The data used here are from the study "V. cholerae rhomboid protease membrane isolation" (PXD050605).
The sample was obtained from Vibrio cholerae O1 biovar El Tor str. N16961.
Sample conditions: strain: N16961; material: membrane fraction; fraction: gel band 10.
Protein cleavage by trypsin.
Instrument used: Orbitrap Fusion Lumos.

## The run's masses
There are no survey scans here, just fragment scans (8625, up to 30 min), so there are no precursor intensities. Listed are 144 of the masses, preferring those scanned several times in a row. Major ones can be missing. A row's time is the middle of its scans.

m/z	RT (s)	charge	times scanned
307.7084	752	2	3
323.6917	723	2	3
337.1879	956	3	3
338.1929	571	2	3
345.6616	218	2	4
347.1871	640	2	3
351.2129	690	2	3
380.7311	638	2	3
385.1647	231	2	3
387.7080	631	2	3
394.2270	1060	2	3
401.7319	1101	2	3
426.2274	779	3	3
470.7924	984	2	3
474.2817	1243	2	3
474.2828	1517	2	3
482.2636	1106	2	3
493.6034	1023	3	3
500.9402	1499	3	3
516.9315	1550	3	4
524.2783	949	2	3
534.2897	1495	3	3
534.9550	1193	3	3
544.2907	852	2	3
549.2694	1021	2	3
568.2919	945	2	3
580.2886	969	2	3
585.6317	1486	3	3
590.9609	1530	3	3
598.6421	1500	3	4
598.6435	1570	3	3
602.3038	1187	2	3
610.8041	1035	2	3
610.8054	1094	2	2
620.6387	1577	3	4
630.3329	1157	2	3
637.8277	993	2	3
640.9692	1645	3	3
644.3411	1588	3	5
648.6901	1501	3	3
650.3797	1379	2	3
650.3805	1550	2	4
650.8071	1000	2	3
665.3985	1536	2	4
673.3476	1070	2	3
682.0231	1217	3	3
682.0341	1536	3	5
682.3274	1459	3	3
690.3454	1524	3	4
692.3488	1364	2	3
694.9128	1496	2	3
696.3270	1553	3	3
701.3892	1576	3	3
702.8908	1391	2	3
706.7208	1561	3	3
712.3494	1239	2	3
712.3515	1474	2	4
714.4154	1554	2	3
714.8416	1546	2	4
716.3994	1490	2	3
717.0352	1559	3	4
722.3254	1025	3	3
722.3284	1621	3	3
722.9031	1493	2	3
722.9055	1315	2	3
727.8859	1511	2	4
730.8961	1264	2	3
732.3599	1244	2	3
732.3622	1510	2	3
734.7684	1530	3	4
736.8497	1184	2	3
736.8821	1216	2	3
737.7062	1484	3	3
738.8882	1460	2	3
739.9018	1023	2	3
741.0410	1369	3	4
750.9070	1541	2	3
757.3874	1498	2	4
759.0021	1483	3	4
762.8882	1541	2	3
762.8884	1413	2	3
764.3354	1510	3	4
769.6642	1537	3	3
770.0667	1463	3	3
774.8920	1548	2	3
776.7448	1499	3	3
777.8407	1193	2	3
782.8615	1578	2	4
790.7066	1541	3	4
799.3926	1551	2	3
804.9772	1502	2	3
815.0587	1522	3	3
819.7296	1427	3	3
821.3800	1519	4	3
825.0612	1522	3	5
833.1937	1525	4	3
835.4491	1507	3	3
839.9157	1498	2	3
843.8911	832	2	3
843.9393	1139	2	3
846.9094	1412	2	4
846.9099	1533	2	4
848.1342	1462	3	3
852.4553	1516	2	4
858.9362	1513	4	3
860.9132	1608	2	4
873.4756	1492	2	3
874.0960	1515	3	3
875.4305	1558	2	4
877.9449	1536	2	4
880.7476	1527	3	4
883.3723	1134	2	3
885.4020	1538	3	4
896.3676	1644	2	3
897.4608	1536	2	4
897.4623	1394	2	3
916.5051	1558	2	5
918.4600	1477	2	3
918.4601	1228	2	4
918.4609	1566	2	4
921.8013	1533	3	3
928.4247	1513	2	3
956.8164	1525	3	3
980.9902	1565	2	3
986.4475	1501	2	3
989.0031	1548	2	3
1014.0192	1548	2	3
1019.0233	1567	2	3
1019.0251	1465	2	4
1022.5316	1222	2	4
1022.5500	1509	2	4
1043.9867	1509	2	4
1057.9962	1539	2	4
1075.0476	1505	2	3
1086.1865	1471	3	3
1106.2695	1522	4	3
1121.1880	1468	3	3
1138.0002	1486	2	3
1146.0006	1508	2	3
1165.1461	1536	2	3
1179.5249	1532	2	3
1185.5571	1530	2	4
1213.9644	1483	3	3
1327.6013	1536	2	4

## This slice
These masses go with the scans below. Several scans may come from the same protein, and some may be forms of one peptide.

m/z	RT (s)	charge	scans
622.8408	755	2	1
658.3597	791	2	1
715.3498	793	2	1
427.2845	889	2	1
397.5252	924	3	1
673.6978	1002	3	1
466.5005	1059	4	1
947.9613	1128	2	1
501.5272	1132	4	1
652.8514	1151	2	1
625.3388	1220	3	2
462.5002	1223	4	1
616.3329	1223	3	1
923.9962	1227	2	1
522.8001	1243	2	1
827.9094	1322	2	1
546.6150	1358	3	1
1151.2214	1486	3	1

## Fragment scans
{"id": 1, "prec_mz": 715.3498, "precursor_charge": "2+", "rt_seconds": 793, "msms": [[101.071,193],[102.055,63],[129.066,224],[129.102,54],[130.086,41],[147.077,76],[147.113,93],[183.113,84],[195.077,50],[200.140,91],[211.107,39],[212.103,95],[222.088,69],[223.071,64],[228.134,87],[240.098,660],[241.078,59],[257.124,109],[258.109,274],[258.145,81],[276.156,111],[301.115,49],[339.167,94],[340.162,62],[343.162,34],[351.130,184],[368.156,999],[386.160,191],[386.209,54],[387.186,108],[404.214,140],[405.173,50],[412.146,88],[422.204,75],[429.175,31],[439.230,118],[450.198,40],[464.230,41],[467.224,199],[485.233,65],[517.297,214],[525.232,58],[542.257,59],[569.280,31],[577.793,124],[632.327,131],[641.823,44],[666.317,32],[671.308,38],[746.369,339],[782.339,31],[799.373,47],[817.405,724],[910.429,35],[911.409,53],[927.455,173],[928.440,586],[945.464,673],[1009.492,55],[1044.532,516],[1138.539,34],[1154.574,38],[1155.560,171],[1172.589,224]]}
Peak identities: 147.11 -> y1 +K; 276.16 -> y2 +E; 404.21 -> y3 +Q; 517.30 -> y4 +L; 632.33 -> y5 +D; 746.37 -> y6 +N; 817.41 -> y7 +A; 945.46 -> y8 +Q; 1044.53 -> y9 +V; 1172.59 -> y10 +Q; 258.11 -> b2 +EQ; 485.23 -> b4 +QV; 129.10 -> y1-H2O; 130.09 -> y1-NH3; 258.15 -> y2-H2O; 387.19 -> y3-NH3; 927.46 -> y8-H2O; 928.44 -> y8-NH3; 464.23 -> y8-H2O 2+; 1154.57 -> y10-H2O; 1155.56 -> y10-NH3; 577.79 -> y10-H2O 2+; 641.82 -> y11-H2O 2+; 240.10 -> b2-H2O; 368.16 -> b3-H2O; 467.22 -> b4-H2O; 666.32 -> b6-H2O; 102.06 -> a1; 200.14 -> int QV-CO; 228.13 -> int QV; 257.12 -> int QQ; 301.12 -> int AND; 343.16 -> int NDL; 429.18 -> int QAND; 101.07 -> Q immonium
Candidates, best first:
#1 EQQVQANDLQEK, 99%
From: Small ribosomal subunit protein uS5 (rpsE, Q9KP01)

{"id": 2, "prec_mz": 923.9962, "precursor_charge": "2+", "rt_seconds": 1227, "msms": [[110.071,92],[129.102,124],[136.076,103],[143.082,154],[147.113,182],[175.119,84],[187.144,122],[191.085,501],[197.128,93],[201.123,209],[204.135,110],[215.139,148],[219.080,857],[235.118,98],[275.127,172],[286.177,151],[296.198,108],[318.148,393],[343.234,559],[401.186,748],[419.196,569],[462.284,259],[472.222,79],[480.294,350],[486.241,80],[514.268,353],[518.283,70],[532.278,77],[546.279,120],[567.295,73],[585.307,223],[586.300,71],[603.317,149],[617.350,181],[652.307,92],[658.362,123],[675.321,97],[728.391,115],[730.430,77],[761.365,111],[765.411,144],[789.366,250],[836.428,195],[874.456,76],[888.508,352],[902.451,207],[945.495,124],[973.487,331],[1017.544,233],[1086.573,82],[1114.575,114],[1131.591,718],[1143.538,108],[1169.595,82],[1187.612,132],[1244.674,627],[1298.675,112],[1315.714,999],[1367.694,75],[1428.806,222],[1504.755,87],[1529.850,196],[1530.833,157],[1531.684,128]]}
Peak identities: 147.11 -> y1 +K; 343.23 -> y3 +PV; 480.29 -> y4 +H; 617.35 -> y5 +H; 730.43 -> y6 +L; 888.51 -> y8 +GT; 1017.54 -> y9 +E; 1131.59 -> y10 +N; 1244.67 -> y11 +L; 1315.71 -> y12 +A; 658.36 -> y12 2+; 1428.81 -> y13 +I; 1529.85 -> y14 +T; 765.41 -> y14 2+; 219.08 -> b2 +SM; 318.15 -> b3 +V; 419.20 -> b4 +T; 532.28 -> b5 +I; 603.32 -> b6 +A; 1367.69 -> b13; 1504.76 -> b14 +H; 129.10 -> y1-H2O; 462.28 -> y4-H2O; 1114.58 -> y10-NH3; 1298.68 -> y12-NH3; 401.19 -> b4-H2O; 514.27 -> b5-H2O; 585.31 -> b6-H2O; 191.09 -> a2; 187.14 -> int TI-CO; 197.13 -> int PV; 201.12 -> int VT; 215.14 -> int TI; 235.12 -> int HP; 275.13 -> int HH; 286.18 -> int TIA; 110.07 -> H immonium
Candidates, best first:
#1 SMVTIALNEGTLHHPVK, 99%
From: Small ribosomal subunit protein uS5 (rpsE, Q9KP01)

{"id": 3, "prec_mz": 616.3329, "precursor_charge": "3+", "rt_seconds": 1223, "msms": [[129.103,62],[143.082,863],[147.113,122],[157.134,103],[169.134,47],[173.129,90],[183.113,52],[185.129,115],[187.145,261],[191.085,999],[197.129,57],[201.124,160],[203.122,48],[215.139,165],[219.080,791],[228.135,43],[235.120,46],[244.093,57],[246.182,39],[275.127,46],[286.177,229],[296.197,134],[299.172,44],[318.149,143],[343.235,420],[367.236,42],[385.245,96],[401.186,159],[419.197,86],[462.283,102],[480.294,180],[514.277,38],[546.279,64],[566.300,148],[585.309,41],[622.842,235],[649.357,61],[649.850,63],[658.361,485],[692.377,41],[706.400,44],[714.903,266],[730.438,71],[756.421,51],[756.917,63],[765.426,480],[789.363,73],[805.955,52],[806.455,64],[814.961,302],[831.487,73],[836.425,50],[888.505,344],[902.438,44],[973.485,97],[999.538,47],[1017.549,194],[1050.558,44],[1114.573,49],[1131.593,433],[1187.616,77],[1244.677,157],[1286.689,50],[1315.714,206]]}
Same neutral mass as scan 2, at another charge and at about the same time. The peaks in common include that scan's y6, y8, y9, y10, y11, y12, y12 2+ and y14 2+.
Peak identities: 147.11 -> y1 +K; 246.18 -> y2 +V; 343.24 -> y3 +P; 480.29 -> y4 +H; 730.44 -> y6 +LH; 831.49 -> y7 +T; 888.51 -> y8 +G; 1017.55 -> y9 +E; 1131.59 -> y10 +N; 566.30 -> y10 2+; 1244.68 -> y11 +L; 622.84 -> y11 2+; 1315.71 -> y12 +A; 658.36 -> y12 2+; 714.90 -> y13 2+ +I; 765.43 -> y14 2+ +T; 814.96 -> y15 2+ +V; 219.08 -> b2 +SM; 318.15 -> b3 +V; 419.20 -> b4 +T; 129.10 -> y1-H2O; 462.28 -> y4-H2O; 999.54 -> y9-H2O; 1114.57 -> y10-NH3; 649.36 -> y12-H2O 2+; 649.85 -> y12-NH3 2+; 756.42 -> y14-H2O 2+; 756.92 -> y14-NH3 2+; 805.96 -> y15-H2O 2+; 806.46 -> y15-NH3 2+; 401.19 -> b4-H2O; 585.31 -> b6-H2O; 191.09 -> a2; 157.13 -> int IA-CO; 169.13 -> int PV-CO; 173.13 -> int VT-CO; 183.11 -> int VT-H2O; 185.13 -> int IA; 187.15 -> int TI-CO; 197.13 -> int PV; 201.12 -> int VT; 215.14 -> int TI; 228.14 -> int LN; 235.12 -> int HP; 244.09 -> int NE; 275.13 -> int HH; 286.18 -> int TIA; 299.17 -> int ALN; 385.25 -> int VTIA
Candidates, best first:
#1 SMVTIALNEGTLHHPVK, 99%
From: Small ribosomal subunit protein uS5 (rpsE, Q9KP01)

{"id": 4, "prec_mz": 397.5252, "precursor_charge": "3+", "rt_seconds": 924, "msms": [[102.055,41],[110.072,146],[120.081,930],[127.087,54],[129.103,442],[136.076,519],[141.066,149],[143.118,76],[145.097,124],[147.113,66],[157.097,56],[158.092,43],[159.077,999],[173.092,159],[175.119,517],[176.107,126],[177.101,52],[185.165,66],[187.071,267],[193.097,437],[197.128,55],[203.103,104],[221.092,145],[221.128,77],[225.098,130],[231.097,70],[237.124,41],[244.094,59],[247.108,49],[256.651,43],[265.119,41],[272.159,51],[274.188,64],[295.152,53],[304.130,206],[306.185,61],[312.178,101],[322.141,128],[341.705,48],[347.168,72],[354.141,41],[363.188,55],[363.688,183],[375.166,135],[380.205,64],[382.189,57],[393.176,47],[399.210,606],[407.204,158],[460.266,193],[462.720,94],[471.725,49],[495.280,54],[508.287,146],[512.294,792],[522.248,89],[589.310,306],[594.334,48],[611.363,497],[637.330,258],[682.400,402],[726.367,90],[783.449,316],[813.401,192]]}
Peak identities: 175.12 -> y1 +R; 274.19 -> y2 +V; 460.27 -> y3 +W; 589.31 -> y4 +E; 726.37 -> y5 +H; 363.69 -> y5 2+; 813.40 -> y6 +S; 407.20 -> y6 2+; 471.73 -> y7 2+ +E; 522.25 -> y8 2+ +T; 158.09 -> y1-NH3; 462.72 -> y7-H2O 2+; 221.13 -> a2; 354.14 -> int ESH; 102.06 -> E immonium; 110.07 -> H immonium; 120.08 -> F immonium
Candidates, best first:
#1 FTESHEWVR, 99%
From: Glycine cleavage system H protein (gcvH, Q9KMP5)
Looks chimeric with: DAGYTAVISHR/3 at m/z 397.20, with 187.07 -> b2; 244.09 -> b3; 312.18 -> y2; 399.21 -> y3; 512.29 -> y4; 611.36 -> y5; 682.40 -> y6; 783.45 -> y7

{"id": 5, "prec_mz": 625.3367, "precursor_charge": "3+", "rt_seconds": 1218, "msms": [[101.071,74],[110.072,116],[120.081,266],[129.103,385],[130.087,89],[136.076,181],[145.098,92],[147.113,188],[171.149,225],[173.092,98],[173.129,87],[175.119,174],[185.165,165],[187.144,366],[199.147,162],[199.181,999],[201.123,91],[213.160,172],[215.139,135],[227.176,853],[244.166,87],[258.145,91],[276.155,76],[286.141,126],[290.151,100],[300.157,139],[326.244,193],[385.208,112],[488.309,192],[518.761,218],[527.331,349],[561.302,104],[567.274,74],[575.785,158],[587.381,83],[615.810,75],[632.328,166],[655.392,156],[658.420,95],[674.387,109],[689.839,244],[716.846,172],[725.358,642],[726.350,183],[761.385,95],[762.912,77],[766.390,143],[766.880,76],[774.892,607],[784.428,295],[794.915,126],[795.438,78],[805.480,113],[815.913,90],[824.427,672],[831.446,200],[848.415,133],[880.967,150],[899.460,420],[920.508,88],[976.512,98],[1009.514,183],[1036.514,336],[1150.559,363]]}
Peak identities: 147.11 -> y1 +K; 145.10 -> y3 2+ +AA; 761.39 -> y7; 848.42 -> y8 +S; 976.51 -> y9 +K; 794.92 -> y15 2+; 173.09 -> b2 +AT; 129.10 -> y1-H2O; 130.09 -> y1-NH3; 201.12 -> y2-NH3; 762.91 -> y15-CH4SO 2+
Candidates, best first:
#1 ATIDALVDVKSPEM[Oxidation]VAAK, 90%
From: Small ribosomal subunit protein uS5 (rpsE, Q9KP01)
Looks chimeric with: ILVVADINHDEQPALAR/3 at m/z 625.34, with 175.12 -> y1; 227.18 -> b2; 326.24 -> b3; 527.33 -> y5; 655.39 -> y6; 784.43 -> y7; 899.46 -> y8; 1036.51 -> y9; 1150.56 -> y10

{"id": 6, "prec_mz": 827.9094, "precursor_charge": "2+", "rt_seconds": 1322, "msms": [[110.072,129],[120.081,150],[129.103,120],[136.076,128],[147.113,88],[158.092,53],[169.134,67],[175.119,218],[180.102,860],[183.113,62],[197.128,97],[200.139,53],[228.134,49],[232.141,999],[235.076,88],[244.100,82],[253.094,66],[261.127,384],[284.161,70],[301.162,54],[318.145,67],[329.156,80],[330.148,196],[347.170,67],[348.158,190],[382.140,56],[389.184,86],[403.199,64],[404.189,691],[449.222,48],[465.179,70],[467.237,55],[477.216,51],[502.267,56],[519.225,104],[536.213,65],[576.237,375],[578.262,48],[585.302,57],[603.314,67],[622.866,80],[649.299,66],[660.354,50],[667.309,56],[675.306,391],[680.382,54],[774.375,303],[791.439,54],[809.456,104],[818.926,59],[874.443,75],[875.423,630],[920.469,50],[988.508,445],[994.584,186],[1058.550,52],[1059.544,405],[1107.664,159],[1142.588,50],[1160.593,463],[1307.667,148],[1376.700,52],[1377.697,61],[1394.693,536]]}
Peak identities: 175.12 -> y1 +R; 232.14 -> y2 +G; 347.17 -> y3 +N[Deamidated]; 404.19 -> y4 +G; 576.24 -> y6 +GD; 675.31 -> y7 +V; 774.38 -> y8 +V; 875.42 -> y9 +T; 988.51 -> y10 +L; 1059.54 -> y11 +A; 1160.59 -> y12 +T; 1307.67 -> y13 +F; 1394.69 -> y14 +S; 261.13 -> b2 +IM[Oxidation]; 348.16 -> b3 +S; 667.31 -> b6 +FTA; 158.09 -> y1-NH3; 329.16 -> y3-H2O; 1142.59 -> y12-H2O; 197.13 -> b2-CH4SO; 284.16 -> b3-CH4SO; 330.15 -> b3-H2O; 477.22 -> b4-H2O; 578.26 -> b5-H2O; 603.31 -> b6-CH4SO; 649.30 -> b6-H2O; 235.08 -> int M[Oxidation]S; 120.08 -> F immonium
Candidates, best first:
#1 IM[Oxidation]SFTALTVVGDGN[Deamidated]GR, 99%
From: Small ribosomal subunit protein uS5 (rpsE, Q9KP01)

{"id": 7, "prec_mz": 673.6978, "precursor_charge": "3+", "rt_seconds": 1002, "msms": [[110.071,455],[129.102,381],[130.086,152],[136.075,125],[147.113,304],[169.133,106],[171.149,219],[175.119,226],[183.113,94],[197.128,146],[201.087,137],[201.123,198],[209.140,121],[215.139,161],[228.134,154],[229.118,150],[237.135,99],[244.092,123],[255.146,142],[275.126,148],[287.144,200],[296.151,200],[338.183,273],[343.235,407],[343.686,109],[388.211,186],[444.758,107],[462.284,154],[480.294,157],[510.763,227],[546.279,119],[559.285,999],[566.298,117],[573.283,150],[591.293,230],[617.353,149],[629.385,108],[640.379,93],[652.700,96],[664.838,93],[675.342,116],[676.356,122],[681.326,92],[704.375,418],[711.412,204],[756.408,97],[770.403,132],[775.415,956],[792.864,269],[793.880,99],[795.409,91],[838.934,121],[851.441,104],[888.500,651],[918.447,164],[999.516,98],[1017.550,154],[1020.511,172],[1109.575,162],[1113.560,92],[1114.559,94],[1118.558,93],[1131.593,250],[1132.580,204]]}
Compared with scan 2, this peptide measures about 172.09 Da heavier. Shared peaks include that scan's y1, y3, y4, y5 and y9. Moved by the same mass: scan 2's b4 to 591.29 (b5 here), b5 to 704.38 (b6 here), b6 to 775.42 (b7 here).
Peak identities: 147.11 -> y1 +K; 343.24 -> y3 +PV; 480.29 -> y4 +H; 617.35 -> y5 +H; 1017.55 -> y9; 591.29 -> b5; 296.15 -> b5 2+; 704.38 -> b6 +I; 775.42 -> b7 +A; 388.21 -> b7 2+; 888.50 -> b8 +L; 444.76 -> b8 2+; 1131.59 -> b10 +NE; 566.30 -> b10 2+; 770.40 -> b14 2+; 838.93 -> b15 2+ +H; 129.10 -> y1-H2O; 130.09 -> y1-NH3; 462.28 -> y4-H2O; 573.28 -> b5-H2O; 287.14 -> b5-H2O 2+; 640.38 -> b6-CH4SO; 343.69 -> b6-H2O 2+; 711.41 -> b7-CH4SO; 1114.56 -> b10-NH3; 169.13 -> int PV-CO; 183.11 -> int VT-H2O; 197.13 -> int PV; 201.12 -> int VT; 215.14 -> int TI; 228.13 -> int LN; 244.09 -> int NE; 275.13 -> int HH; 110.07 -> H immonium
Candidates, best first:
#1 RSM[Oxidation]VTIALNEGTLHHPVK, 99%
From: Small ribosomal subunit protein uS5 (rpsE, Q9KP01)

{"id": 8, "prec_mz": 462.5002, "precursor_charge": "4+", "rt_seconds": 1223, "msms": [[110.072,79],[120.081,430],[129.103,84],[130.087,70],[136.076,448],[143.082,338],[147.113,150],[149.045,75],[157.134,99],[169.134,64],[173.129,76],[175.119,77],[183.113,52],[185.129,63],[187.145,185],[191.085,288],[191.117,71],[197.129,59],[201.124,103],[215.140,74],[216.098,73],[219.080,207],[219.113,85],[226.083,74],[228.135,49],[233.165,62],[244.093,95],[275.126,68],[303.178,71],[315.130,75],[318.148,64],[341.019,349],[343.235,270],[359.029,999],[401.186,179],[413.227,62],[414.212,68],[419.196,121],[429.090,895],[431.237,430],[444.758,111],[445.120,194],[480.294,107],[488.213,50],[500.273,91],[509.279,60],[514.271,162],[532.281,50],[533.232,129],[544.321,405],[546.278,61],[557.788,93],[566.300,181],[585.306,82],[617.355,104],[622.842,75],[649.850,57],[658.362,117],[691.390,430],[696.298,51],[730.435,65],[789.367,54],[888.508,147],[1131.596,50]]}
Same neutral mass as scan 3, in a different charge state and at about the same time. Recurring here: that scan's y3, y4, y6, y8, y10, y10 2+, y11 2+ and y12 2+.
Peak identities: 147.11 -> y1 +K; 343.24 -> y3 +PV; 480.29 -> y4 +H; 617.36 -> y5 +H; 730.44 -> y6 +L; 888.51 -> y8 +GT; 444.76 -> y8 2+; 509.28 -> y9 2+ +E; 1131.60 -> y10 +N; 566.30 -> y10 2+; 622.84 -> y11 2+ +L; 658.36 -> y12 2+ +A; 219.08 -> b2 +SM; 318.15 -> b3 +V; 419.20 -> b4 +T; 532.28 -> b5 +I; 129.10 -> y1-H2O; 130.09 -> y1-NH3; 500.27 -> y9-H2O 2+; 557.79 -> y10-NH3 2+; 649.85 -> y12-NH3 2+; 401.19 -> b4-H2O; 514.27 -> b5-H2O; 585.31 -> b6-H2O; 191.09 -> a2; 110.07 -> H immonium
Candidates, best first:
#1 SMVTIALNEGTLHHPVK, 99%
From: Small ribosomal subunit protein uS5 (rpsE, Q9KP01)

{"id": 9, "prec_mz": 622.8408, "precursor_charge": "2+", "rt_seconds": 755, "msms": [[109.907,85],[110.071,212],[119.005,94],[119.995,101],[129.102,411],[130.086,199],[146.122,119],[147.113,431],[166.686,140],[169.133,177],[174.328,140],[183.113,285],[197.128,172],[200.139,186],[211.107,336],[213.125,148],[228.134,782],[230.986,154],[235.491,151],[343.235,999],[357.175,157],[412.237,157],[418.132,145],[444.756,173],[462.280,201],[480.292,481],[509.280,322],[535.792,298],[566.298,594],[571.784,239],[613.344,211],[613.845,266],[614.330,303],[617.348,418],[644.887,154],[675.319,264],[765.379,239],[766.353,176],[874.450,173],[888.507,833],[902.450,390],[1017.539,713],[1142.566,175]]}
Relative to scan 8, the neutral mass is about 602.30 Da lighter. Shared peaks include that scan's y1, y3, y4, y5, y8, y8 2+, y9 2+ and y10 2+.
Peak identities: 147.11 -> y1 +K; 343.24 -> y3 +PV; 480.29 -> y4 +H; 617.35 -> y5 +H; 888.51 -> y8 +GTL; 444.76 -> y8 2+; 1017.54 -> y9 +E; 509.28 -> y9 2+; 566.30 -> y10 2+ +N; 228.13 -> b2 +LN; 357.18 -> b3 +E; 765.38 -> b7; 902.45 -> b8 +H; 129.10 -> y1-H2O; 130.09 -> y1-NH3; 462.28 -> y4-H2O; 211.11 -> b2-NH3; 200.14 -> a2; 874.45 -> a8; 613.85 -> prec-H2O 2+; 614.33 -> prec-NH3 2+; 169.13 -> int PV-CO; 197.13 -> int PV; 110.07 -> H immonium
Candidates, best first:
#1 LNEGTLHHPVK, 99%
From: Small ribosomal subunit protein uS5 (rpsE, Q9KP01)

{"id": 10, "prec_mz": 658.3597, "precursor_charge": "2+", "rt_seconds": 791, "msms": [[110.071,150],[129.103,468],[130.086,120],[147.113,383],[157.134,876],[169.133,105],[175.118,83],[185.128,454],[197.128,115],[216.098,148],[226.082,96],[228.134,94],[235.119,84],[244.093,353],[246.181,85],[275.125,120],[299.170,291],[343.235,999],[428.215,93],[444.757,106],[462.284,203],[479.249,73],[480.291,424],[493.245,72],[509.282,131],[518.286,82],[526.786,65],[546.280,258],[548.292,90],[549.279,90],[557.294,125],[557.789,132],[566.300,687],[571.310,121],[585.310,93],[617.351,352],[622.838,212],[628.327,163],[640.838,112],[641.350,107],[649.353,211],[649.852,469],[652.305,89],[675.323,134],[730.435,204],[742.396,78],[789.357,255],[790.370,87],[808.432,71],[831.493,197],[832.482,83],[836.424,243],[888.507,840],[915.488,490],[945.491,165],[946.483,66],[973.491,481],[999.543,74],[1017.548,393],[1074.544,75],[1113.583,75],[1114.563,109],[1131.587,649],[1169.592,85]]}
Against scan 9, this peptide measures about 71.04 Da heavier. Recurring here: that scan's y3, y4, y5, y8, y8 2+, y9, y9 2+ and y10 2+. Moved by the same mass: that scan's b2 to 299.17 (b3 here), b3 to 428.22 (b4 here), b7 to 836.42 (b8 here), b8 to 973.49 (b9 here).
Peak identities: 147.11 -> y1 +K; 246.18 -> y2 +V; 343.24 -> y3 +P; 480.29 -> y4 +H; 617.35 -> y5 +H; 730.44 -> y6 +L; 831.49 -> y7 +T; 888.51 -> y8 +G; 444.76 -> y8 2+; 1017.55 -> y9 +E; 509.28 -> y9 2+; 1131.59 -> y10 +N; 566.30 -> y10 2+; 622.84 -> y11 2+ +L; 185.13 -> b2 +AL; 299.17 -> b3 +N; 428.22 -> b4 +E; 836.42 -> b8; 973.49 -> b9 +H; 1169.59 -> b11 +PV; 585.31 -> b11 2+; 129.10 -> y1-H2O; 130.09 -> y1-NH3; 462.28 -> y4-H2O; 999.54 -> y9-H2O; 1113.58 -> y10-H2O; 1114.56 -> y10-NH3; 557.29 -> y10-H2O 2+; 557.79 -> y10-NH3 2+; 157.13 -> a2; 808.43 -> a8; 945.49 -> a9; 649.35 -> prec-H2O 2+; 649.85 -> prec-NH3 2+; 169.13 -> int PV-CO; 197.13 -> int PV; 216.10 -> int NE-CO; 226.08 -> int NE-H2O; 228.13 -> int LN; 235.12 -> int HP; 244.09 -> int NE; 275.13 -> int HH; 110.07 -> H immonium
Candidates, best first:
#1 ALNEGTLHHPVK, 99%
From: Small ribosomal subunit protein uS5 (rpsE, Q9KP01)

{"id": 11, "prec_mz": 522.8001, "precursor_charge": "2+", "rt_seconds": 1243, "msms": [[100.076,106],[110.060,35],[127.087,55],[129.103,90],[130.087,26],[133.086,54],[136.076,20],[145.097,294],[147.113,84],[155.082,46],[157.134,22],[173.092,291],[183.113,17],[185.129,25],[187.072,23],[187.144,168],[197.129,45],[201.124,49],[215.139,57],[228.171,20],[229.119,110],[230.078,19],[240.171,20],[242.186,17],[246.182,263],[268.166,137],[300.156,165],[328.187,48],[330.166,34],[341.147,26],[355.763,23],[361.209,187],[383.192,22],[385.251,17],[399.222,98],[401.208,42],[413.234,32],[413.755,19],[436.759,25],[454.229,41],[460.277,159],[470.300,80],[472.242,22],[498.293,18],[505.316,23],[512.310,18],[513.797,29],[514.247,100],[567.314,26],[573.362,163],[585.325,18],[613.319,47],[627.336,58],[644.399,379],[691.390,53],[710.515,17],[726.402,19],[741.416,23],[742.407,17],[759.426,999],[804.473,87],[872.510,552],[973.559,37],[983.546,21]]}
Peak identities: 147.11 -> y1 +K; 246.18 -> y2 +V; 361.21 -> y3 +D; 460.28 -> y4 +V; 573.36 -> y5 +L; 644.40 -> y6 +A; 759.43 -> y7 +D; 872.51 -> y8 +I; 436.76 -> y8 2+; 973.56 -> y9 +T; 173.09 -> b2 +AT; 401.21 -> b4 +ID; 472.24 -> b5 +A; 585.33 -> b6 +L; 129.10 -> y1-H2O; 130.09 -> y1-NH3; 228.17 -> y2-H2O; 741.42 -> y7-H2O; 155.08 -> b2-H2O; 268.17 -> b3-H2O; 383.19 -> b4-H2O; 454.23 -> b5-H2O; 567.31 -> b6-H2O; 145.10 -> a2; 513.80 -> prec-H2O 2+; 157.13 -> int AL-CO; 185.13 -> int AL; 187.07 -> int DA; 187.14 -> int TI-CO; 197.13 -> int TI-H2O; 201.12 -> int ID-CO; 215.14 -> int TI; 229.12 -> int ID; 300.16 -> int IDA; 328.19 -> int LVD; 330.17 -> int TID; 399.22 -> int DALV
Candidates, best first:
#1 ATIDALVDVK, 99%
From: Small ribosomal subunit protein uS5 (rpsE, Q9KP01)

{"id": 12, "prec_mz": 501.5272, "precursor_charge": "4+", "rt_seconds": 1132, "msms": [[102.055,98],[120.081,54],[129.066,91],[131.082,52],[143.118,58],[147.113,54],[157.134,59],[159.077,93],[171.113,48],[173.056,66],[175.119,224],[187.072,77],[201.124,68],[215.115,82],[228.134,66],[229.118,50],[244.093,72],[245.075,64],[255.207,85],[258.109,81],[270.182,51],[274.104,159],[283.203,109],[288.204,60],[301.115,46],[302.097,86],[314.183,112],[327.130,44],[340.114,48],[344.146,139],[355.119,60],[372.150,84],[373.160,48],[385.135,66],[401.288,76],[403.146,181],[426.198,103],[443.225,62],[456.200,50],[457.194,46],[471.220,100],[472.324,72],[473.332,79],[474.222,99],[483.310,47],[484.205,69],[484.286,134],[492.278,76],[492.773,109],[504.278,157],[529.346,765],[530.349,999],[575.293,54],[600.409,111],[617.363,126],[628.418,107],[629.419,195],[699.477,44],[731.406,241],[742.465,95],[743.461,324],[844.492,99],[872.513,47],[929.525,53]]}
Compared with scan 7, the neutral mass is about 15.99 Da lighter. Shared peaks include that scan's y1 and y5. Shifted by that mass: scan 7's b5 to 575.29, b8 to 872.51.
Peak identities: 147.11 -> y1 +K; 617.36 -> y5; 575.29 -> b5; 872.51 -> b8 +IAL; 229.12 -> b4-NH3 2+; 102.06 -> E immonium
Candidates, best first:
#1 RSMVTIALNEGTLHHPVK, 50%
#2 NGGSGVLGGKTLDGFIELIR, 10%
Different peptides fit this precursor.
From: Small ribosomal subunit protein uS5 (rpsE, Q9KP01), if the peptide is right
Looks chimeric with: AGENVGALLR/2 at m/z 500.28, with 129.07 -> b2; 175.12 -> y1; 258.11 -> b3; 288.20 -> y2; 372.15 -> b4; 401.29 -> y3; 471.22 -> b5; 472.32 -> y4; 529.35 -> y5; 628.42 -> y6

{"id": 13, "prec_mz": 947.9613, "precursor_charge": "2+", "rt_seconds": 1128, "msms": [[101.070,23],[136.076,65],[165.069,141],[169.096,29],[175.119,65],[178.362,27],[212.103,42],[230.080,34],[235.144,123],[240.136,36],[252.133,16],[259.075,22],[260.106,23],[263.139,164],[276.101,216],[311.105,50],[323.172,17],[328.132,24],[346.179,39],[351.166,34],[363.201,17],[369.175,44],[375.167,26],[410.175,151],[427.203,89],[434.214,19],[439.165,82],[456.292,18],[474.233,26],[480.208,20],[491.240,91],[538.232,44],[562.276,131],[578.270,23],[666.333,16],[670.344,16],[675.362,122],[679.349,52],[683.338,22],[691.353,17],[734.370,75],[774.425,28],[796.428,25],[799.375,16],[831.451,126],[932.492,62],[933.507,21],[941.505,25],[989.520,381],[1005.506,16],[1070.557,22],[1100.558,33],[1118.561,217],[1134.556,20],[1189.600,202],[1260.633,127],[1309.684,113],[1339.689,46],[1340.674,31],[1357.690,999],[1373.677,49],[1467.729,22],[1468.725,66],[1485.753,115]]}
Peak identities: 175.12 -> y1 +R; 434.21 -> y4 +GAM; 491.24 -> y5 +G; 562.28 -> y6 +A; 675.36 -> y7 +I; 774.43 -> y8 +V; 831.45 -> y9 +G; 932.49 -> y10 +T; 989.52 -> y11 +G; 1118.56 -> y12 +E; 1189.60 -> y13 +A; 1260.63 -> y14 +A; 1357.69 -> y15 +P; 679.35 -> y15 2+; 1485.75 -> y16 +Q; 263.14 -> b2 +VY; 410.18 -> b3 +M[Oxidation]; 538.23 -> b4 +Q; 1100.56 -> y12-H2O; 1339.69 -> y15-H2O; 1340.67 -> y15-NH3; 670.34 -> y15-H2O 2+; 1467.73 -> y16-H2O; 1468.73 -> y16-NH3; 734.37 -> y16-H2O 2+; 346.18 -> b3-CH4SO; 474.23 -> b4-CH4SO; 235.14 -> a2; 169.10 -> int PA; 240.14 -> int PAA; 260.11 -> int GAM; 276.10 -> int M[Oxidation]Q; 311.11 -> int YM[Oxidation]; 369.18 -> int PAAE; 439.17 -> int YM[Oxidation]Q; 101.07 -> Q immonium; 136.08 -> Y immonium
Candidates, best first:
#1 VYM[Oxidation]QPAAEGTGVIAGGAMR, 99%
From: Small ribosomal subunit protein uS5 (rpsE, Q9KP01)

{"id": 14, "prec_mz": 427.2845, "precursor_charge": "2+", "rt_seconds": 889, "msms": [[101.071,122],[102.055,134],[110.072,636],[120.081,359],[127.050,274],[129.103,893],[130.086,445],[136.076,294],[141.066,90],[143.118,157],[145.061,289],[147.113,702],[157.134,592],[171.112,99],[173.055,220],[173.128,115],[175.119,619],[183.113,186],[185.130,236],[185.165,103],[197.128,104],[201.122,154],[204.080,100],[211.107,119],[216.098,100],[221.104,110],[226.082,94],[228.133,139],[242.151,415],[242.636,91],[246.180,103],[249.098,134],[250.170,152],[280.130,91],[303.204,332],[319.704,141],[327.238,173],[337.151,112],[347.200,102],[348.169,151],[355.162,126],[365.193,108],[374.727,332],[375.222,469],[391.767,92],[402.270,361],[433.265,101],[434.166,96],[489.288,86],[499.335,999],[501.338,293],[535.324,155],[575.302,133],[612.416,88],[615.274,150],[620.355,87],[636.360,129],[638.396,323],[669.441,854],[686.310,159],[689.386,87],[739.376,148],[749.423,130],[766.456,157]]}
Peak identities: 175.12 -> y1 +R; 499.34 -> y4 +PVK; 250.17 -> y4 2+; 612.42 -> y5 +L; 669.44 -> y6 +G; 391.77 -> y7 2+ +L; 185.13 -> b2 +AL; 242.15 -> b3 +G; 157.13 -> a2
Candidates, best first:
#1 ALGLPVKR, 95%
From: Threonine synthase (VC_2362, Q9KPK5)

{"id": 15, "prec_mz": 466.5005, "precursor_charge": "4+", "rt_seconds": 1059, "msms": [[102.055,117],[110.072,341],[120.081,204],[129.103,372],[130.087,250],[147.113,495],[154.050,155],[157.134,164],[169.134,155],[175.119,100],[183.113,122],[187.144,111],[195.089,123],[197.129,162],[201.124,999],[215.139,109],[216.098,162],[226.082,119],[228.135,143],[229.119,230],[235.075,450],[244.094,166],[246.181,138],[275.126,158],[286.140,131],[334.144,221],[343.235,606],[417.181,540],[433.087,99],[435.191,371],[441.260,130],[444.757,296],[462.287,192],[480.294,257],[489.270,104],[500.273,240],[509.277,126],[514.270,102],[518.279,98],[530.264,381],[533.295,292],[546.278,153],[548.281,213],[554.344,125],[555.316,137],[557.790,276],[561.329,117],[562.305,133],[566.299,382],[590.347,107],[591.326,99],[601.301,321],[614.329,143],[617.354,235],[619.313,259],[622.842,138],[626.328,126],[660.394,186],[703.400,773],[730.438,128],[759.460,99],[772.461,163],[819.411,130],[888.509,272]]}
Compared with scan 2, this peptide measures about 16.00 Da heavier. Shared peaks include that scan's y1, y3, y4, y5, y6 and y8. Moved by the same mass: that scan's b2 to 235.08, b3 to 334.14, b4 to 435.19, b5 to 548.28, b6 to 619.31.
Peak identities: 147.11 -> y1 +K; 246.18 -> y2 +V; 343.24 -> y3 +P; 480.29 -> y4 +H; 617.35 -> y5 +H; 730.44 -> y6 +L; 888.51 -> y8 +GT; 444.76 -> y8 2+; 509.28 -> y9 2+ +E; 566.30 -> y10 2+ +N; 622.84 -> y11 2+ +L; 235.08 -> b2 +SM[Oxidation]; 334.14 -> b3 +V; 435.19 -> b4 +T; 548.28 -> b5 +I; 619.31 -> b6 +A; 129.10 -> y1-H2O; 130.09 -> y1-NH3; 462.29 -> y4-H2O; 500.27 -> y9-H2O 2+; 557.79 -> y10-NH3 2+; 614.33 -> y11-NH3 2+; 417.18 -> b4-H2O; 530.26 -> b5-H2O; 555.32 -> b6-CH4SO; 601.30 -> b6-H2O; 169.13 -> int PV-CO; 183.11 -> int VT-H2O; 187.14 -> int TI-CO; 197.13 -> int PV; 201.12 -> int VT; 215.14 -> int TI; 216.10 -> int NE-CO; 226.08 -> int NE-H2O; 228.14 -> int LN; 244.09 -> int NE; 275.13 -> int HH; 102.06 -> E immonium; 110.07 -> H immonium
Candidates, best first:
#1 SM[Oxidation]VTIALNEGTLHHPVK, 99%
From: Small ribosomal subunit protein uS5 (rpsE, Q9KP01)

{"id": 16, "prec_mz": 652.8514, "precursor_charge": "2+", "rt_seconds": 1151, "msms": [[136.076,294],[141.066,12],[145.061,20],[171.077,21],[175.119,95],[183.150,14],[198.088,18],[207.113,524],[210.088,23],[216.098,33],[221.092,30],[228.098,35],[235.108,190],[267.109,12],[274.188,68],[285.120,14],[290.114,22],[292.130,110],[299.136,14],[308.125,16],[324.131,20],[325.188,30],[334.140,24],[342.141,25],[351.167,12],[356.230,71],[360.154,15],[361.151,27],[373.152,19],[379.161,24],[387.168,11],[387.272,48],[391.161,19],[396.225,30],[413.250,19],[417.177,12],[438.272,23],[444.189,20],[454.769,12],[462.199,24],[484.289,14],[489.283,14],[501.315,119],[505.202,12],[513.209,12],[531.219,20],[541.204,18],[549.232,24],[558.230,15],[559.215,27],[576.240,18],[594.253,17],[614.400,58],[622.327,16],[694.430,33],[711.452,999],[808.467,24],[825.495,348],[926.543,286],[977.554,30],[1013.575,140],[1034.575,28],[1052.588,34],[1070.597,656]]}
Peak identities: 175.12 -> y1 +R; 274.19 -> y2 +V; 387.27 -> y3 +I; 501.32 -> y4 +N; 614.40 -> y5 +I; 711.45 -> y6 +P; 356.23 -> y6 2+; 825.50 -> y7 +N; 413.25 -> y7 2+; 926.54 -> y8 +T; 1013.58 -> y9 +S; 1070.60 -> y10 +G; 235.11 -> b2 +AY; 292.13 -> b3 +G; 379.16 -> b4 +S; 594.25 -> b6 +TN; 484.29 -> y4-NH3; 694.43 -> y6-NH3; 808.47 -> y7-NH3; 454.77 -> y8-H2O 2+; 1052.59 -> y10-H2O; 361.15 -> b4-H2O; 462.20 -> b5-H2O; 576.24 -> b6-H2O; 207.11 -> a2; 351.17 -> a4; 145.06 -> int GS; 198.09 -> int TN-H2O; 216.10 -> int TN; 221.09 -> int YG; 290.11 -> int YGS-H2O; 308.13 -> int YGS; 325.19 -> int NPI; 360.15 -> int GSTN; 438.27 -> int PINI; 136.08 -> Y immonium
Candidates, best first:
#1 AYGSTNPINIVR, 99%
From: Small ribosomal subunit protein uS5 (rpsE, Q9KP01)

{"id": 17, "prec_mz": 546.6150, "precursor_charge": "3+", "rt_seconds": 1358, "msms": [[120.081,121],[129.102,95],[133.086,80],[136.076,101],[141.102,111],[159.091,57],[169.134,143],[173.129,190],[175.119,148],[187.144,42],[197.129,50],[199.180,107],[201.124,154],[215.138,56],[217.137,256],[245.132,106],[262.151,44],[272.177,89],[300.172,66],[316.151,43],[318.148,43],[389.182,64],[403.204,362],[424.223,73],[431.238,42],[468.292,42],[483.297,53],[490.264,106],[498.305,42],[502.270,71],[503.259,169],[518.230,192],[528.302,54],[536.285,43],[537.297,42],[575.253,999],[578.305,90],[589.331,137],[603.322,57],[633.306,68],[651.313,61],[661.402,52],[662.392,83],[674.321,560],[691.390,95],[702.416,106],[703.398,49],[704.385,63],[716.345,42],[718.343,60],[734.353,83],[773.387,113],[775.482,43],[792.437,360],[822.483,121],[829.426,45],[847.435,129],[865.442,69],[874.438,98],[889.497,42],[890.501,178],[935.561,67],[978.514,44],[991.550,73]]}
Peak identities: 175.12 -> y1 +R; 403.20 -> y4 +GNG; 518.23 -> y5 +D; 575.25 -> y6 +G; 674.32 -> y7 +V; 773.39 -> y8 +V; 874.44 -> y9 +T; 245.13 -> b2 +IM; 651.31 -> b6; 865.44 -> b8 +LT; 633.31 -> b6-H2O; 847.44 -> b8-H2O; 217.14 -> a2; 173.13 -> int TV-CO; 187.14 -> int LT-CO; 197.13 -> int LT-H2O; 201.12 -> int TV; 215.14 -> int LT; 120.08 -> F immonium
Candidates, best first:
#1 IMSFTALTVVGDGNGR, 99%
From: Small ribosomal subunit protein uS5 (rpsE, Q9KP01)

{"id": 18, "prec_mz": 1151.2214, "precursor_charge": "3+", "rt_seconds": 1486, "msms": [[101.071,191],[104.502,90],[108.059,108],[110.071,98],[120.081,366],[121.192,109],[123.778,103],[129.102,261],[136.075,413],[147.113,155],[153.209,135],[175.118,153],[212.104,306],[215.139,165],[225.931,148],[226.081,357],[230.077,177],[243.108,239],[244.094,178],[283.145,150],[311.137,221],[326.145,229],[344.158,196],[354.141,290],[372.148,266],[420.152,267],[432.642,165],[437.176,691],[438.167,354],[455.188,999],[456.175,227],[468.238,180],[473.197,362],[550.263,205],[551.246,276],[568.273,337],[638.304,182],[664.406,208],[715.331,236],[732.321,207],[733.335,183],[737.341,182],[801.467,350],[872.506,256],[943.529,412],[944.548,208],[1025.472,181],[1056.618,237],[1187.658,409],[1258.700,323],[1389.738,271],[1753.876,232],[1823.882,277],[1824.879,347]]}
Peak identities: 147.11 -> y1 +K; 664.41 -> y6; 801.47 -> y7 +H; 872.51 -> y8 +A; 943.53 -> y9 +A; 1056.62 -> y10 +L; 1187.66 -> y11 +M; 1258.70 -> y12 +A; 1823.88 -> y17; 244.09 -> b2 +EN; 372.15 -> b3 +Q; 473.20 -> b4 +T; 129.10 -> y1-H2O; 226.08 -> b2-H2O; 354.14 -> b3-H2O; 455.19 -> b4-H2O; 456.18 -> b4-NH3; 568.27 -> b5-H2O; 732.32 -> b6-NH3; 344.16 -> a3; 215.14 -> int TI; 230.08 -> int DN; 243.11 -> int NQ; 283.15 -> int YF-CO; 311.14 -> int YF; 101.07 -> Q immonium; 110.07 -> H immonium; 120.08 -> F immonium; 136.08 -> Y immonium; 1824.88 -> y17 iso1
Candidates, best first:
#1 ENQTIYFAFDNATIASDYEAMLAAHAAYLVK, 90%
From: Peptidoglycan-associated lipoprotein (pal, Q9KR12)

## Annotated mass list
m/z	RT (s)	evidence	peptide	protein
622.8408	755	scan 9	LNEGTLHHPVK	rpsE
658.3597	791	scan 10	ALNEGTLHHPVK	rpsE
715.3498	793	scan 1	EQQVQANDLQEK	rpsE
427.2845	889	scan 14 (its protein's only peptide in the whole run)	ALGLPVKR	Threonine synthase (Q9KPK5) (rests on one peptide)
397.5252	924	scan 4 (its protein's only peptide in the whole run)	FTESHEWVR	gcvH (rests on one peptide)
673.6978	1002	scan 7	RSM[Oxidation]VTIALNEGTLHHPVK	rpsE
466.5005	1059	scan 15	SM[Oxidation]VTIALNEGTLHHPVK	rpsE
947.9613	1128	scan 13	VYM[Oxidation]QPAAEGTGVIAGGAMR	rpsE
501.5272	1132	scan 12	RSMVTIALNEGTLHHPVK (uncertain)	rpsE, if the peptide is right
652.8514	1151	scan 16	AYGSTNPINIVR	rpsE
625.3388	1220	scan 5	ATIDALVDVKSPEM[Oxidation]VAAK	rpsE
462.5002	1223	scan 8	SMVTIALNEGTLHHPVK	rpsE
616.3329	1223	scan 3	SMVTIALNEGTLHHPVK	rpsE
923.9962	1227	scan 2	SMVTIALNEGTLHHPVK	rpsE
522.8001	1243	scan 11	ATIDALVDVK	rpsE
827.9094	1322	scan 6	IM[Oxidation]SFTALTVVGDGN[Deamidated]GR	rpsE
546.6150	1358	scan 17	IMSFTALTVVGDGNGR	rpsE
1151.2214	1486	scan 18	ENQTIYFAFDNATIASDYEAMLAAHAAYLVK	pal

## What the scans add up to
- Scans 1, 2, 3, 5, 6, 7, 8, 9, 10, 11, 13, 15, 16 and 17: 10 peptides of Small ribosomal subunit protein uS5 (rpsE, Q9KP01). These scans cover residues 4-15, 31-46, 70-87, 95-113 and 128-157 of its 167 residues. Scan 12 may belong here too.